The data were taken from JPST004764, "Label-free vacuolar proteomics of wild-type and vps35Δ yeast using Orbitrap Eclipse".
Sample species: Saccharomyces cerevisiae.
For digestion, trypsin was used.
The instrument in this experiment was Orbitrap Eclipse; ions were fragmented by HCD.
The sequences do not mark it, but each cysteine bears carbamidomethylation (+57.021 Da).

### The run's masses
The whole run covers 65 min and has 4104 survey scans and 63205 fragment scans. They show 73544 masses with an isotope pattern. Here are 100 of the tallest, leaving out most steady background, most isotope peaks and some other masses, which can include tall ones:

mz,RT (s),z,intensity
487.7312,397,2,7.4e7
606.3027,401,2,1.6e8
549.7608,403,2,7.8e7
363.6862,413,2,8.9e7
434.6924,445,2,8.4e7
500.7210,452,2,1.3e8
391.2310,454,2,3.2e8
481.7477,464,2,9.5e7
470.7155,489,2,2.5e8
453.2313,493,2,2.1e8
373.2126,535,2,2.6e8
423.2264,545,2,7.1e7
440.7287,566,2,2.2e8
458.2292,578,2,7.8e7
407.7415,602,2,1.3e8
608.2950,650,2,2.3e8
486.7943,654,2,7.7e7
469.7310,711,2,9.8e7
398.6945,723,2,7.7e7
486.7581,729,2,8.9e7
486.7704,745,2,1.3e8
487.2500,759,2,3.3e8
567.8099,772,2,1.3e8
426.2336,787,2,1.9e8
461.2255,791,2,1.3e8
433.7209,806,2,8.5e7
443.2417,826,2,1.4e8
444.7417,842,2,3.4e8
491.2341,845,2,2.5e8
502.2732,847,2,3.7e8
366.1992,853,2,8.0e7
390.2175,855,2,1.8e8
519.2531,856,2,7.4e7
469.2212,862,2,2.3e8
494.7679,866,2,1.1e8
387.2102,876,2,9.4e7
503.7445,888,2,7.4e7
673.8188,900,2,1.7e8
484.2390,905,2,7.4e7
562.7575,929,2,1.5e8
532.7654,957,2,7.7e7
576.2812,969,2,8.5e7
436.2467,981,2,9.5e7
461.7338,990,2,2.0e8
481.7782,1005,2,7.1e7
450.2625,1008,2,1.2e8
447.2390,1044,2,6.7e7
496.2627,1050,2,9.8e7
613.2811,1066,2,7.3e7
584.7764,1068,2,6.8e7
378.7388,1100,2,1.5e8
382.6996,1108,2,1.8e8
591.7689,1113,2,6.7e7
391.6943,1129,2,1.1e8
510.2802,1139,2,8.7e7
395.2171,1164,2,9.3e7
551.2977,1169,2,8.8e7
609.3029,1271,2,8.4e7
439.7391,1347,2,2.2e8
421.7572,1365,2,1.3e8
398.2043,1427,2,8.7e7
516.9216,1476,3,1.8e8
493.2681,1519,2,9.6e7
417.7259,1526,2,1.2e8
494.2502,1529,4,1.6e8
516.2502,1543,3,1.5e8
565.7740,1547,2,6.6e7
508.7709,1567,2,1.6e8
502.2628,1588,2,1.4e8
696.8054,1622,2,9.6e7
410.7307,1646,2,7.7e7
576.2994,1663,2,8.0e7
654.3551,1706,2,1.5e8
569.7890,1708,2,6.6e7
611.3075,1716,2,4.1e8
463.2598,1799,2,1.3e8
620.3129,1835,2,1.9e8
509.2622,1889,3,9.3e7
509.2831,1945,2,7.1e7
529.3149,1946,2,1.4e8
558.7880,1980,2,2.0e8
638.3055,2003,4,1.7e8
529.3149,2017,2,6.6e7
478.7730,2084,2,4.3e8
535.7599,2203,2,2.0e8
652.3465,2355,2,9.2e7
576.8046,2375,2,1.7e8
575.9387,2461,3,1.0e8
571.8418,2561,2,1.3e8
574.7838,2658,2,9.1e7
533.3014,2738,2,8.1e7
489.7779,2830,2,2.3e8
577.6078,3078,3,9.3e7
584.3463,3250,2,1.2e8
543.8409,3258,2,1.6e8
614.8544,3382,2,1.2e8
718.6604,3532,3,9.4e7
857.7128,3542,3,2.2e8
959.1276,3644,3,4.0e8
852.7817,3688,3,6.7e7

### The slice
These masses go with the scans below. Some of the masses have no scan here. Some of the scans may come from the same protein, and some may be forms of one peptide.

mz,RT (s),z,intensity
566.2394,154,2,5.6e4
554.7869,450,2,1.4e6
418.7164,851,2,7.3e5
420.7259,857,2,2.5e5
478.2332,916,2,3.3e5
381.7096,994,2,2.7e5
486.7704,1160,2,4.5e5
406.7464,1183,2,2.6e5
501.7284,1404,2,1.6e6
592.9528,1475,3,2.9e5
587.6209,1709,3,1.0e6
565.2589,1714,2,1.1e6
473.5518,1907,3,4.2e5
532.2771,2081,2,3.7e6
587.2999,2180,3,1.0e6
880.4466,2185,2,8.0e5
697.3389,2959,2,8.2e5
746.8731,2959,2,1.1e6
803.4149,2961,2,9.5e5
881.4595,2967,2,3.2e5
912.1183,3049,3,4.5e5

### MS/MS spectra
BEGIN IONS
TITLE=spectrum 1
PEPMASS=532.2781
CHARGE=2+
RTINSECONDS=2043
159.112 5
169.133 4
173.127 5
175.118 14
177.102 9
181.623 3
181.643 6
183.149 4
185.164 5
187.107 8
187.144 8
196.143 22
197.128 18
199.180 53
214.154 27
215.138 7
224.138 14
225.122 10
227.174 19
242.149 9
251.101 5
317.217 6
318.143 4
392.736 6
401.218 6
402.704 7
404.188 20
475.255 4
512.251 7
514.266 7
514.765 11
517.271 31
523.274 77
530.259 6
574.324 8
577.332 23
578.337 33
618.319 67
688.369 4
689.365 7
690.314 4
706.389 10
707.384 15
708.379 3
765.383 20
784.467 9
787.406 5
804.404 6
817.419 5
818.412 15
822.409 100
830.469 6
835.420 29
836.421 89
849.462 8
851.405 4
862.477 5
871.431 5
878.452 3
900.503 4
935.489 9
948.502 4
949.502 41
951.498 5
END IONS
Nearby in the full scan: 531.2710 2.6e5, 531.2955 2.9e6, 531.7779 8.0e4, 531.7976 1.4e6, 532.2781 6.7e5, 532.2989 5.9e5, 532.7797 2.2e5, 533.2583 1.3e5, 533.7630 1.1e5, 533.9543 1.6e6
Top candidate: QLGFTLNDR - near certain
Protein: GrpE protein homolog, mitochondrial (MGE1, P38523)
Interpreted peaks: 175.118 (y1), 404.188 (y3), 517.271 (y4), 618.319 (y5), 765.383 (y6), 822.409 (y7), 935.489 (y8), 242.149 (b2), 804.404 (y7-H2O), 402.704 (y7-H2O^2), 224.138 (b2-H2O), 225.122 (b2-NH3), 530.259 (b5-NH3), 871.431 (b8-H2O), 214.154 (a2), 523.274 (parent-H2O^2), 187.144 (internal TL-CO), 197.128 (internal TL-H2O), 215.138 (internal TL)

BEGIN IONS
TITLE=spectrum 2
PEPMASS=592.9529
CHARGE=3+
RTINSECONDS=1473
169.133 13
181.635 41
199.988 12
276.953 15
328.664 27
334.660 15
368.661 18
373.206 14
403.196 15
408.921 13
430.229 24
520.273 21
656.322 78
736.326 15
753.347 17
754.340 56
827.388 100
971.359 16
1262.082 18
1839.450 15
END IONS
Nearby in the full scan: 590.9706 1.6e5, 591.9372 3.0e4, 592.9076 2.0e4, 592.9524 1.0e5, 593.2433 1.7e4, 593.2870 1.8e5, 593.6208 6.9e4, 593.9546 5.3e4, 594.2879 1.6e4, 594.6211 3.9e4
Top candidate: KDYIM[Oxidation]SPVGNPEGPEK - very likely
Protein: Fructose-bisphosphate aldolase (FBA1, P14540)
Interpreted peaks: 373.206 (y3), 430.229 (y4), 656.322 (y6), 328.664 (y6^2), 827.388 (y8), 520.273 (b4), 754.340 (b6), 736.326 (b6-H2O)

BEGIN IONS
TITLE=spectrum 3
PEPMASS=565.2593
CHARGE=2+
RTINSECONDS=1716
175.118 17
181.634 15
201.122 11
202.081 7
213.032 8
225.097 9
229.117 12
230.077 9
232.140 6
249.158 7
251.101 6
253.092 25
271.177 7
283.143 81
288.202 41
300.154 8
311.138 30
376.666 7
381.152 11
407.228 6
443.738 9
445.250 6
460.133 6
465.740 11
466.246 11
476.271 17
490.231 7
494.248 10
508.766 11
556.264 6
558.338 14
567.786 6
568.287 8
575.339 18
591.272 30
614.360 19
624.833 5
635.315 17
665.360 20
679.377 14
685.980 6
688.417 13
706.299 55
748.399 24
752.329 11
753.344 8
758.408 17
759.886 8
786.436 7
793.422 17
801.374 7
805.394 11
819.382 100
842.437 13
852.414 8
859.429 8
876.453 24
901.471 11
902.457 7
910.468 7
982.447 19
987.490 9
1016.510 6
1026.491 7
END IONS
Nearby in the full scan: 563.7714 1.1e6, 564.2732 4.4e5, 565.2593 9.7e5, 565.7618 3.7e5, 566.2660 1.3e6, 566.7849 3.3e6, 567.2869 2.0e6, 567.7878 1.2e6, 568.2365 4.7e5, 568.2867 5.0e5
Top candidate: FYLDTEEGR - near certain
Protein: ELMO family protein LMO1 (LMO1, Q07799)
Interpreted peaks: 175.118 (y1), 232.140 (y2), 591.272 (y5), 706.299 (y6), 819.382 (y7), 982.447 (y8), 311.138 (b2), 801.374 (y7-H2O), 283.143 (a2)
Apparently also in the isolation window: NDDDIINGVR [z=2] - 230.077 (b2), 445.250 (y4), 460.133 (b4), 558.338 (y5), 901.471 (y8)

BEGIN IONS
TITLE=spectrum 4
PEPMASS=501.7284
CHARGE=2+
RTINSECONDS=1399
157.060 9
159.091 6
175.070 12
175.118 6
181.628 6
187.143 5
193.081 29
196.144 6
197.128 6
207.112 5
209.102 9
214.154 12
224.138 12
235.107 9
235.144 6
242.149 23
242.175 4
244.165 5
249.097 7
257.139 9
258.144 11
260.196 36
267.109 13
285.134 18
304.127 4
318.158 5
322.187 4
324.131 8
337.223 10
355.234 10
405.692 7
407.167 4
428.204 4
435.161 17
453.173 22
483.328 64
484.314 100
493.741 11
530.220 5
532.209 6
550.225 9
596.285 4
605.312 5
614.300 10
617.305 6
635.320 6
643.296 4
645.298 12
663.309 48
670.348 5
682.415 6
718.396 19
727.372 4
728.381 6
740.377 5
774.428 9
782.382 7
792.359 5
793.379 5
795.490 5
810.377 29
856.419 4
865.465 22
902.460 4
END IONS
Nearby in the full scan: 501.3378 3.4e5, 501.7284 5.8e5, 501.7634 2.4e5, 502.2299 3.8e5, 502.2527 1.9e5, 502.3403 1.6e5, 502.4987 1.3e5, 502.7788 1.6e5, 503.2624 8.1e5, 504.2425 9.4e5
Top candidate: EHGEPLFSS - near certain
Protein: Fructose-bisphosphate aldolase (FBA1, P14540)
Interpreted peaks: 193.081 (y2), 267.109 (b2), 324.131 (b3), 453.173 (b4), 550.225 (b5), 663.309 (b6), 810.377 (b7), 405.692 (b7^2), 175.070 (y2-H2O), 428.204 (y8-H2O^2), 249.097 (b2-H2O), 435.161 (b4-H2O), 532.209 (b5-H2O), 645.298 (b6-H2O), 792.359 (b7-H2O), 782.382 (a7)

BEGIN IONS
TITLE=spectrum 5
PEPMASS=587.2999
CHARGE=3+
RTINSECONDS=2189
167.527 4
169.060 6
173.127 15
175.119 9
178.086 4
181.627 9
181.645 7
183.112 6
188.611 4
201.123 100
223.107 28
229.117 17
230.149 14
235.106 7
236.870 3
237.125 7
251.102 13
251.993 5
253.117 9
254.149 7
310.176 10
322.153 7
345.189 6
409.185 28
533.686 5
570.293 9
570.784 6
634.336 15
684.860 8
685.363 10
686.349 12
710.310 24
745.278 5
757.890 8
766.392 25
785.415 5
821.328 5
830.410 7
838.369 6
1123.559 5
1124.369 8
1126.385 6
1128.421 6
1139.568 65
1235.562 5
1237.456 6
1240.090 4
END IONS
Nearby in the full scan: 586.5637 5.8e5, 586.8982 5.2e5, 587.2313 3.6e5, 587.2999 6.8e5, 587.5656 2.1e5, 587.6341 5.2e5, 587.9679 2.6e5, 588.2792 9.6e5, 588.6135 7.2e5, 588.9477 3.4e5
Top candidate: DLYTKPEQVYNVYK - near certain
Protein: Fructose-bisphosphate aldolase (FBA1, P14540)
Interpreted peaks: 310.176 (y2), 686.349 (y5), 785.415 (y6), 1139.568 (y9), 570.293 (y9^2), 634.336 (y10^2), 684.860 (y11^2), 766.392 (y12^2), 229.117 (b2), 201.123 (a2), 230.149 (internal TK), 685.363 (y11^2 13C)

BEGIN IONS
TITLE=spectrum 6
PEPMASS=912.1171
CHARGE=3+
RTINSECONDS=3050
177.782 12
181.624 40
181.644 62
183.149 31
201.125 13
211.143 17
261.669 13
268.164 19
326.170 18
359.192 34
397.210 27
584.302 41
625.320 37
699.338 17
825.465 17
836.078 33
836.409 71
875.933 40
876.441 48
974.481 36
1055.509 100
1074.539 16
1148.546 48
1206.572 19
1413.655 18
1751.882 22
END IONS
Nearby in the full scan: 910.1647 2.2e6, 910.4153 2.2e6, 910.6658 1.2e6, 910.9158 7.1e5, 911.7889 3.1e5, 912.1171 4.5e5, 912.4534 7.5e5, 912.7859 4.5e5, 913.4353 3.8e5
Top candidate: LDPLGEPFDPNKHEATFELPQPDK - very likely
Protein: GrpE protein homolog, mitochondrial (MGE1, P38523)
Interpreted peaks: 359.192 (y3), 584.302 (y5), 1074.539 (y9), 875.933 (y15^2), 1055.509 (y18^2), 1148.546 (y20^2), 836.078 (y22^3), 326.170 (b3), 625.320 (b6), 201.125 (a2), 183.149 (internal PL-CO), 211.143 (internal PL), 268.164 (internal PLG), 397.210 (internal PLGE), 836.409 (y22^3 13C), 876.441 (y15^2 13C)

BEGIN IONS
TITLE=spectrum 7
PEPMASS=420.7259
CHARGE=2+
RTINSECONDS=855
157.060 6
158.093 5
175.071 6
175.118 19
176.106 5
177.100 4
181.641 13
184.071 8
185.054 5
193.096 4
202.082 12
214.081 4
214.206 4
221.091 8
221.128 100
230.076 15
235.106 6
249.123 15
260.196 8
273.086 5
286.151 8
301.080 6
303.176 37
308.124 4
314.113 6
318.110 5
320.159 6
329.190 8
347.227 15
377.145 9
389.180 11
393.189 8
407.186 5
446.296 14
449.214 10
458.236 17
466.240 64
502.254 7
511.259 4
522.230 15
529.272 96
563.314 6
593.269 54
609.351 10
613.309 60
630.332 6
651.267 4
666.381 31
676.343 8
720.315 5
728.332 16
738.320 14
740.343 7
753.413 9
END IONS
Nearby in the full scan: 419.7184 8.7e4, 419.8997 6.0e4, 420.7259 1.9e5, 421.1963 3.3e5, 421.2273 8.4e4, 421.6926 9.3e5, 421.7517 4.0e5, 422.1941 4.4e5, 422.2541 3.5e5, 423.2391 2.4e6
Top candidate: SSGYVSIK - very likely
Protein: Peroxisomal hydratase-dehydrogenase-epimerase (FOX2, Q02207)
Interpreted peaks: 260.196 (y2), 347.227 (y3), 446.296 (y4), 666.381 (y6), 753.413 (y7), 175.071 (b2), 157.060 (b2-H2O), 214.081 (b3-H2O), 377.145 (b4-H2O)
Apparently also in the isolation window: NDFYGAR [z=2] - 175.118 (y1), 230.076 (b2), 303.176 (y3), 466.240 (y4), 613.309 (y5), 728.332 (y6)

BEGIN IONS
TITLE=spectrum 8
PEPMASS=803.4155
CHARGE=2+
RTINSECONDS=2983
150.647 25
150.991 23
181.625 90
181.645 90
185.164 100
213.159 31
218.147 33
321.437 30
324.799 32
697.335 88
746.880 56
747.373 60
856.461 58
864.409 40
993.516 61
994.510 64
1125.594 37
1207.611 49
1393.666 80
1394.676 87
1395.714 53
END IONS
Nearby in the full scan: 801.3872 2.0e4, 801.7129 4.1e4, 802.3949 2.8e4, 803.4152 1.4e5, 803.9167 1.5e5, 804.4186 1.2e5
Top candidate: IVGEDVHNLFTYAK - near certain
Protein: Fructose-bisphosphate aldolase (FBA1, P14540)
Interpreted peaks: 218.147 (y2), 856.461 (y7), 993.516 (y8), 1207.611 (y10), 1393.666 (y12), 697.335 (y12^2), 746.880 (y13^2), 213.159 (b2), 864.409 (b8), 185.164 (a2), 994.510 (y8 13C), 1394.676 (y12 13C)

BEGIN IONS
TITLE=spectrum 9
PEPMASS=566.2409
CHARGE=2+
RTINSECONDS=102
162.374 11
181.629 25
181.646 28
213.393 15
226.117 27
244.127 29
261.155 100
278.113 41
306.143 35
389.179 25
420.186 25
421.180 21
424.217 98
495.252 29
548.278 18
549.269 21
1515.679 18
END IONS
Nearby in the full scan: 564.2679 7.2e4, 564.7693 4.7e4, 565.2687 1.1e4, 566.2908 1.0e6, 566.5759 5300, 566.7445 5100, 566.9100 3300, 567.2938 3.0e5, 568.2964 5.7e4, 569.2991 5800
Top candidate: unidentified

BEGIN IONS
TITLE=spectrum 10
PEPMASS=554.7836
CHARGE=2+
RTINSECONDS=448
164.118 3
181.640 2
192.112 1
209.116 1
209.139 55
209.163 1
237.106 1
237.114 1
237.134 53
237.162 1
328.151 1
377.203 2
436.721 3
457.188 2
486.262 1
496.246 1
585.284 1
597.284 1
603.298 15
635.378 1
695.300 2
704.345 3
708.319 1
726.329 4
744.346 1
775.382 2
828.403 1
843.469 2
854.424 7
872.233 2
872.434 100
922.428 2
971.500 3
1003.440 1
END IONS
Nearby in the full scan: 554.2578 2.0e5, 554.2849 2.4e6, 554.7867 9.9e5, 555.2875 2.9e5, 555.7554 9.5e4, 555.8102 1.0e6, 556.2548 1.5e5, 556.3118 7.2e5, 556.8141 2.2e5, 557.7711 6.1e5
Top candidate: HVPATPETEK - near certain
Protein: D-3-phosphoglycerate dehydrogenase 2 (SER33, P40510) (or a close relative)
Interpreted peaks: 377.203 (y3), 603.298 (y5), 704.345 (y6), 775.382 (y7), 872.434 (y8), 436.721 (y8^2), 971.500 (y9), 237.134 (b2), 585.284 (y5-H2O), 854.424 (y8-H2O), 209.139 (a2), 328.151 (internal TPE), 597.284 (internal PATPET)

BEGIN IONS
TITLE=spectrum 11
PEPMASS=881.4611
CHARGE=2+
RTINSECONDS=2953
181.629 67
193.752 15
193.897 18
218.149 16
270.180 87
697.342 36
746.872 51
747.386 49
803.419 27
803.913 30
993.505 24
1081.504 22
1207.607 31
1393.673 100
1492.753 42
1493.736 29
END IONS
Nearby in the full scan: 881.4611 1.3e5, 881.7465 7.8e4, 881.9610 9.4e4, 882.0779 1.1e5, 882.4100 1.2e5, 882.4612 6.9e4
Relative to scan 8, the neutral mass is about 156.09 Da heavier. Recurring here: scan 8's y2, y8, y10, y12, y12^2 and y13^2.
Top candidate: GVIVGEDVHNLFTYAK - very likely
Protein: Fructose-bisphosphate aldolase (FBA1, P14540)
Interpreted peaks: 218.149 (y2), 993.505 (y8), 1207.607 (y10), 1393.673 (y12), 697.342 (y12^2), 1492.753 (y13), 746.872 (y13^2), 803.419 (y14^2), 270.180 (b3), 803.913 (y14^2 13C)

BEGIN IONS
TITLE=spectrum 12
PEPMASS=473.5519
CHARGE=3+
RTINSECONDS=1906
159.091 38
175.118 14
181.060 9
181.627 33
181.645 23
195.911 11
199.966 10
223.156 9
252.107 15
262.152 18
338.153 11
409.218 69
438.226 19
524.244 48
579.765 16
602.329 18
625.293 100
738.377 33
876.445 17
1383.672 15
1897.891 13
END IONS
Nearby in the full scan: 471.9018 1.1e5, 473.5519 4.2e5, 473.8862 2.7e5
Top candidate: ENWNHITDFSR - near certain
Protein: Peroxisomal hydratase-dehydrogenase-epimerase (FOX2, Q02207)
Interpreted peaks: 175.118 (y1), 262.152 (y2), 409.218 (y3), 524.244 (y4), 625.293 (y5), 738.377 (y6), 438.226 (y7^2), 579.765 (y9-NH3^2), 252.107 (internal NH), 159.091 (imm(W))

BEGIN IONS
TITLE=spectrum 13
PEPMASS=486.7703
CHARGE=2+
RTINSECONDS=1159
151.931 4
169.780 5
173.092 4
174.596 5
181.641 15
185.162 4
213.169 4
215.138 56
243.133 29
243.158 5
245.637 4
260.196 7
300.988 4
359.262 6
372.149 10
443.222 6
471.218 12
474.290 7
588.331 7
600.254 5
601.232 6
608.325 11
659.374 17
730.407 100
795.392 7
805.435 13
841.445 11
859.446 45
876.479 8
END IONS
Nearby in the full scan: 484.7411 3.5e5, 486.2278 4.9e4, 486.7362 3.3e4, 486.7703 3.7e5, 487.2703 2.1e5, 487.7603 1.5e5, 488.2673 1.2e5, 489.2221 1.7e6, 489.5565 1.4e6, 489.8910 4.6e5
Top candidate: IEAANDVIK - near certain
Protein: Ubiquitin carboxyl-terminal hydrolase 2 (UBP2, Q01476)
Interpreted peaks: 260.196 (y2), 359.262 (y3), 474.290 (y4), 588.331 (y5), 659.374 (y6), 730.407 (y7), 859.446 (y8), 243.133 (b2), 841.445 (y8-H2O), 215.138 (a2), 372.149 (internal AAND)

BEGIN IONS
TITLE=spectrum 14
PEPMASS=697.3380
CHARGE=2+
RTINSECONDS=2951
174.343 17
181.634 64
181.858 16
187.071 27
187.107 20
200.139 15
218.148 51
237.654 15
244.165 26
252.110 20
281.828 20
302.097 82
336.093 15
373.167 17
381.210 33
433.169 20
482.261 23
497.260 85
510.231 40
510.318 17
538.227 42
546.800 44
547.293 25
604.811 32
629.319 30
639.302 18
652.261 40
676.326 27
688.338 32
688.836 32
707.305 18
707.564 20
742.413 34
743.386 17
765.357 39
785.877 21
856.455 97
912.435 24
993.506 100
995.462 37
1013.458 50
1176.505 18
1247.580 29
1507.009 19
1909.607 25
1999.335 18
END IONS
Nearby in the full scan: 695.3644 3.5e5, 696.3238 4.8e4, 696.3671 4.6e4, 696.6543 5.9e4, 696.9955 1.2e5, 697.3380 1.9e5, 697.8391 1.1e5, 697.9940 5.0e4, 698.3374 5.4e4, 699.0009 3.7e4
Compared with scan 8, this peptide measures about 212.15 Da lighter. The two peak together, so the shorter may have broken off the longer in the ion source. Recurring here: scan 8's y2, y7 and y8. Shifted by that mass: that scan's b8 to 652.261 (b6 here).
Top candidate: GEDVHNLFTYAK - near certain
Protein: Fructose-bisphosphate aldolase (FBA1, P14540)
Interpreted peaks: 218.148 (y2), 381.210 (y3), 482.261 (y4), 629.319 (y5), 742.413 (y6), 856.455 (y7), 993.506 (y8), 497.260 (y8^2), 546.800 (y9^2), 187.071 (b2), 302.097 (b3), 538.227 (b5), 652.261 (b6), 765.357 (b7), 912.435 (b8), 1013.458 (b9), 1247.580 (b11), 200.139 (y2-H2O), 995.462 (b9-H2O), 510.231 (a5), 688.338 (parent-H2O^2), 688.836 (parent-NH3^2), 252.110 (internal HN)

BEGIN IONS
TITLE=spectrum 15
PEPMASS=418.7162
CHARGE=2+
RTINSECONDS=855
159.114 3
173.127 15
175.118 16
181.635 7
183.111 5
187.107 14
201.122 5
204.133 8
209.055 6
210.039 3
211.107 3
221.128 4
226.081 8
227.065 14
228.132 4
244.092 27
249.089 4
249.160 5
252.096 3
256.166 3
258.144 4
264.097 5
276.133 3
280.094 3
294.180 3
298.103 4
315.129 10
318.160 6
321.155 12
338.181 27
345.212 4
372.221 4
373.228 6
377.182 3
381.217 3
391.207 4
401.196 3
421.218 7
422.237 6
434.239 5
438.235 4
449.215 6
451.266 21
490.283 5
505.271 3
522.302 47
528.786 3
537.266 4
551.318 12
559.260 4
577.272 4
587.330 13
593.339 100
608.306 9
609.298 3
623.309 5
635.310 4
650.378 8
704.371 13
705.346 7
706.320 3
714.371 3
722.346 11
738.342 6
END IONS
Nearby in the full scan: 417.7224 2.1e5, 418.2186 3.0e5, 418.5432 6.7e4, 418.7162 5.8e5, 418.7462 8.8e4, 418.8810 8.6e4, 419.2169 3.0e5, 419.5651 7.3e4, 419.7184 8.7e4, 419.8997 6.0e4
Top candidate: DQAALYR - near certain
Protein: Peroxisomal hydratase-dehydrogenase-epimerase (FOX2, Q02207)
Interpreted peaks: 175.118 (y1), 338.181 (y2), 451.266 (y3), 522.302 (y4), 593.339 (y5), 244.092 (b2), 315.129 (b3), 321.155 (y2-NH3), 434.239 (y3-NH3), 505.271 (y4-NH3), 704.371 (y6-NH3), 226.081 (b2-H2O), 227.065 (b2-NH3), 298.103 (b3-NH3), 256.166 (internal AAL)

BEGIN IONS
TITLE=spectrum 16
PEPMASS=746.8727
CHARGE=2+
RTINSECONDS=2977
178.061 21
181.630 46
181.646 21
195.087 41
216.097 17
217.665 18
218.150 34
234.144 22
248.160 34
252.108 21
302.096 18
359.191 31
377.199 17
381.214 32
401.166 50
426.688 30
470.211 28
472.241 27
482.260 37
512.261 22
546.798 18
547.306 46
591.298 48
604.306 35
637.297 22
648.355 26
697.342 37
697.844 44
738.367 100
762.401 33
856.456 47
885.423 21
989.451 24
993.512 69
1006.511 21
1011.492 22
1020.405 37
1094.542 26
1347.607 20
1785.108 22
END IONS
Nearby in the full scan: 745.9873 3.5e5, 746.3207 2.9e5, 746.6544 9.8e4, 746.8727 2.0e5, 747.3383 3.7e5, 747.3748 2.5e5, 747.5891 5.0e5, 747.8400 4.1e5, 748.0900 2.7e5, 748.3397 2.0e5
Relative to scan 14, this peptide measures about 99.07 Da heavier. The two peak together, so the shorter may have broken off the longer in the ion source. Shared peaks include scan 14's y2, y3, y4, y7, y8 and y9^2. Shifted by that mass: that scan's b3 to 401.166 (b4 here), b5 to 637.297 (b6 here), b8 to 1011.492 (b9 here).
Top candidate: VGEDVHNLFTYAK - near certain
Protein: Fructose-bisphosphate aldolase (FBA1, P14540)
Interpreted peaks: 218.150 (y2), 381.214 (y3), 482.260 (y4), 856.456 (y7), 993.512 (y8), 546.798 (y9^2), 604.306 (y10^2), 697.342 (y12^2), 401.166 (b4), 637.297 (b6), 1011.492 (b9), 738.367 (parent-NH3^2), 252.108 (internal HN), 302.096 (internal GED), 512.261 (internal HNLF), 697.844 (y12^2 13C)

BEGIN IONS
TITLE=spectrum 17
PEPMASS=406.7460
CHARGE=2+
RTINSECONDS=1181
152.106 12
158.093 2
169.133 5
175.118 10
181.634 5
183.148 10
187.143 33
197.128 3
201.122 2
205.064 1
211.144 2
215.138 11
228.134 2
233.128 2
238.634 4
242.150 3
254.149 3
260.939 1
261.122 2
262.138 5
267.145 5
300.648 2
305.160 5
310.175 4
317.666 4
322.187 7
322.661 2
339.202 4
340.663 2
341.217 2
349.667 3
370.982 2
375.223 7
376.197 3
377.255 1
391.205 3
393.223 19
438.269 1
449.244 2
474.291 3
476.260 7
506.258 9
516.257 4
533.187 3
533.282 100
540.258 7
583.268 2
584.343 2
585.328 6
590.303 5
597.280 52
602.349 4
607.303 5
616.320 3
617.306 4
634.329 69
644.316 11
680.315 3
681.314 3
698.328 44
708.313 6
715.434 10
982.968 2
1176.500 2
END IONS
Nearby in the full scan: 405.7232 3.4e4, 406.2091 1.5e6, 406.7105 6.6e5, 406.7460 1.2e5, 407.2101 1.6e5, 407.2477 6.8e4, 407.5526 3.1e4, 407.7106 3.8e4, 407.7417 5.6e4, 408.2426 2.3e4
Top candidate: PLQVLDK - likely
Protein: Peroxisomal hydratase-dehydrogenase-epimerase (FOX2, Q02207), if the peptide is right
Interpreted peaks: 262.138 (y2), 375.223 (y3), 474.291 (y4), 602.349 (y5), 715.434 (y6), 211.144 (b2), 339.202 (b3), 438.269 (b4), 584.343 (y5-H2O), 585.328 (y5-NH3), 183.148 (a2)

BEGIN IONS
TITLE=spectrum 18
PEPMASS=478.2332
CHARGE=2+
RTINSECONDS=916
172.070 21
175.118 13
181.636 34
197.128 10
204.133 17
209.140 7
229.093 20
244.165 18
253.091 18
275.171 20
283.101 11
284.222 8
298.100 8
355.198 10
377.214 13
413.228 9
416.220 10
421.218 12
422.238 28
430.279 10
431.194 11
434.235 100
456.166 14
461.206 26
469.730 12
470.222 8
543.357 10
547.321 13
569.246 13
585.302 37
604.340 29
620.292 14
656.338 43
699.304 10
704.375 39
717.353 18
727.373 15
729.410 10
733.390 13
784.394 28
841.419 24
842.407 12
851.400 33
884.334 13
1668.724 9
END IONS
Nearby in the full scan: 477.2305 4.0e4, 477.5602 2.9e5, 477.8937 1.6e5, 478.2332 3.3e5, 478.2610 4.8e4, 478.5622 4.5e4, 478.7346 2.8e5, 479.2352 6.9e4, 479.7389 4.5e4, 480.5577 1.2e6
Top candidate: NGGAAYFAGK - near certain
Protein: Fructose-bisphosphate aldolase (FBA1, P14540)
Interpreted peaks: 204.133 (y2), 275.171 (y3), 422.238 (y4), 585.302 (y5), 656.338 (y6), 727.373 (y7), 784.394 (y8), 841.419 (y9), 421.218 (y9^2), 172.070 (b2), 229.093 (b3), 283.101 (b4-NH3)

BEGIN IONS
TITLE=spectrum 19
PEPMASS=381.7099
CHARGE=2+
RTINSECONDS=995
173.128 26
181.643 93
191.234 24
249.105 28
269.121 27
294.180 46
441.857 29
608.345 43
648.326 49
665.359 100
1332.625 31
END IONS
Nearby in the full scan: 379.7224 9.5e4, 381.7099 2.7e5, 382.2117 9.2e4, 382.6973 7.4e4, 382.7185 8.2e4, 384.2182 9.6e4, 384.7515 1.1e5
Top candidate: PGNLSFK - near certain
Protein: Peroxisomal hydratase-dehydrogenase-epimerase (FOX2, Q02207)
Interpreted peaks: 294.180 (y2), 608.345 (y5), 665.359 (y6), 269.121 (b3), 648.326 (y6-NH3)

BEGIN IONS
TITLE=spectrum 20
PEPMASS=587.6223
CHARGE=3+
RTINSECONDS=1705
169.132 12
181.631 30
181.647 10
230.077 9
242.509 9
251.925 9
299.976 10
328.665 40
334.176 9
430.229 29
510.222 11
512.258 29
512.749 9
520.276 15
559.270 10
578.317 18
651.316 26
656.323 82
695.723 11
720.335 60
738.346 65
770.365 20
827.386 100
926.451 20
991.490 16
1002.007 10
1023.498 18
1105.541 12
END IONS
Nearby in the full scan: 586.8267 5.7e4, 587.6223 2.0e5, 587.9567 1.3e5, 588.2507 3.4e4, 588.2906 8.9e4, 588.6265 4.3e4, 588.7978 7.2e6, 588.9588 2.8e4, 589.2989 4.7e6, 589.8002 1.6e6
Relative to scan 2, the neutral mass is about 15.99 Da lighter. Shared peaks include scan 2's b4, y4, y6, y6^2 and y8. Shifted by that mass: that scan's b6 to 738.346.
Top candidate: KDYIMSPVGNPEGPEK - near certain
Protein: Fructose-bisphosphate aldolase (FBA1, P14540)
Interpreted peaks: 430.229 (y4), 559.270 (y5), 656.323 (y6), 328.665 (y6^2), 770.365 (y7), 827.386 (y8), 926.451 (y9), 1023.498 (y10), 512.258 (y10^2), 520.276 (b4), 651.316 (b5), 738.346 (b6), 991.490 (b9), 1105.541 (b10), 720.335 (b6-H2O)

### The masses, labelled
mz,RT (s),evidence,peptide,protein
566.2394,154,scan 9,unknown,-
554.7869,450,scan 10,HVPATPETEK,SER33 (or a close relative)
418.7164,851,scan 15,DQAALYR,FOX2
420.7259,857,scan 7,SSGYVSIK,FOX2
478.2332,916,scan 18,NGGAAYFAGK,FBA1
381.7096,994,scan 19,PGNLSFK,FOX2
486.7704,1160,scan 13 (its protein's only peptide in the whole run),IEAANDVIK,UBP2 (rests on one peptide)
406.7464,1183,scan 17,PLQVLDK (uncertain),"FOX2, if the peptide is right"
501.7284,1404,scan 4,EHGEPLFSS,FBA1
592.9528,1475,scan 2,KDYIM[Oxidation]SPVGNPEGPEK,FBA1
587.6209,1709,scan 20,KDYIMSPVGNPEGPEK,FBA1
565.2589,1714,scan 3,FYLDTEEGR,LMO1
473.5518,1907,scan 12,ENWNHITDFSR,FOX2
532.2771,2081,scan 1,QLGFTLNDR,MGE1
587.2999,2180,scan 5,DLYTKPEQVYNVYK,FBA1
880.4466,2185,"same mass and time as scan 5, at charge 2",DLYTKPEQVYNVYK,FBA1
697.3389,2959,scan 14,GEDVHNLFTYAK,FBA1
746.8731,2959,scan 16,VGEDVHNLFTYAK,FBA1
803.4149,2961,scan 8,IVGEDVHNLFTYAK,FBA1
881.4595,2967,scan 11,GVIVGEDVHNLFTYAK,FBA1
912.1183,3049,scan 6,LDPLGEPFDPNKHEATFELPQPDK,MGE1

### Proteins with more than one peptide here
- Scans 1 and 6: 2 peptides of GrpE protein homolog, mitochondrial (MGE1, P38523). These scans cover residues 172-195 and 205-213 of its 228 residues.
- Scans 2, 4, 5, 8, 11, 14, 16, 18 and 20: 8 peptides of Fructose-bisphosphate aldolase (FBA1, P14540). These scans cover residues 12-27, 64-73, 133-141, 195-208 and 308-323 of its 359 residues.
- Scans 7, 12, 15 and 19: 4 peptides of Peroxisomal hydratase-dehydrogenase-epimerase (FOX2, Q02207). These scans cover residues 2-8, 564-571, 581-591 and 793-799 of its 900 residues. Scan 17 may belong here too.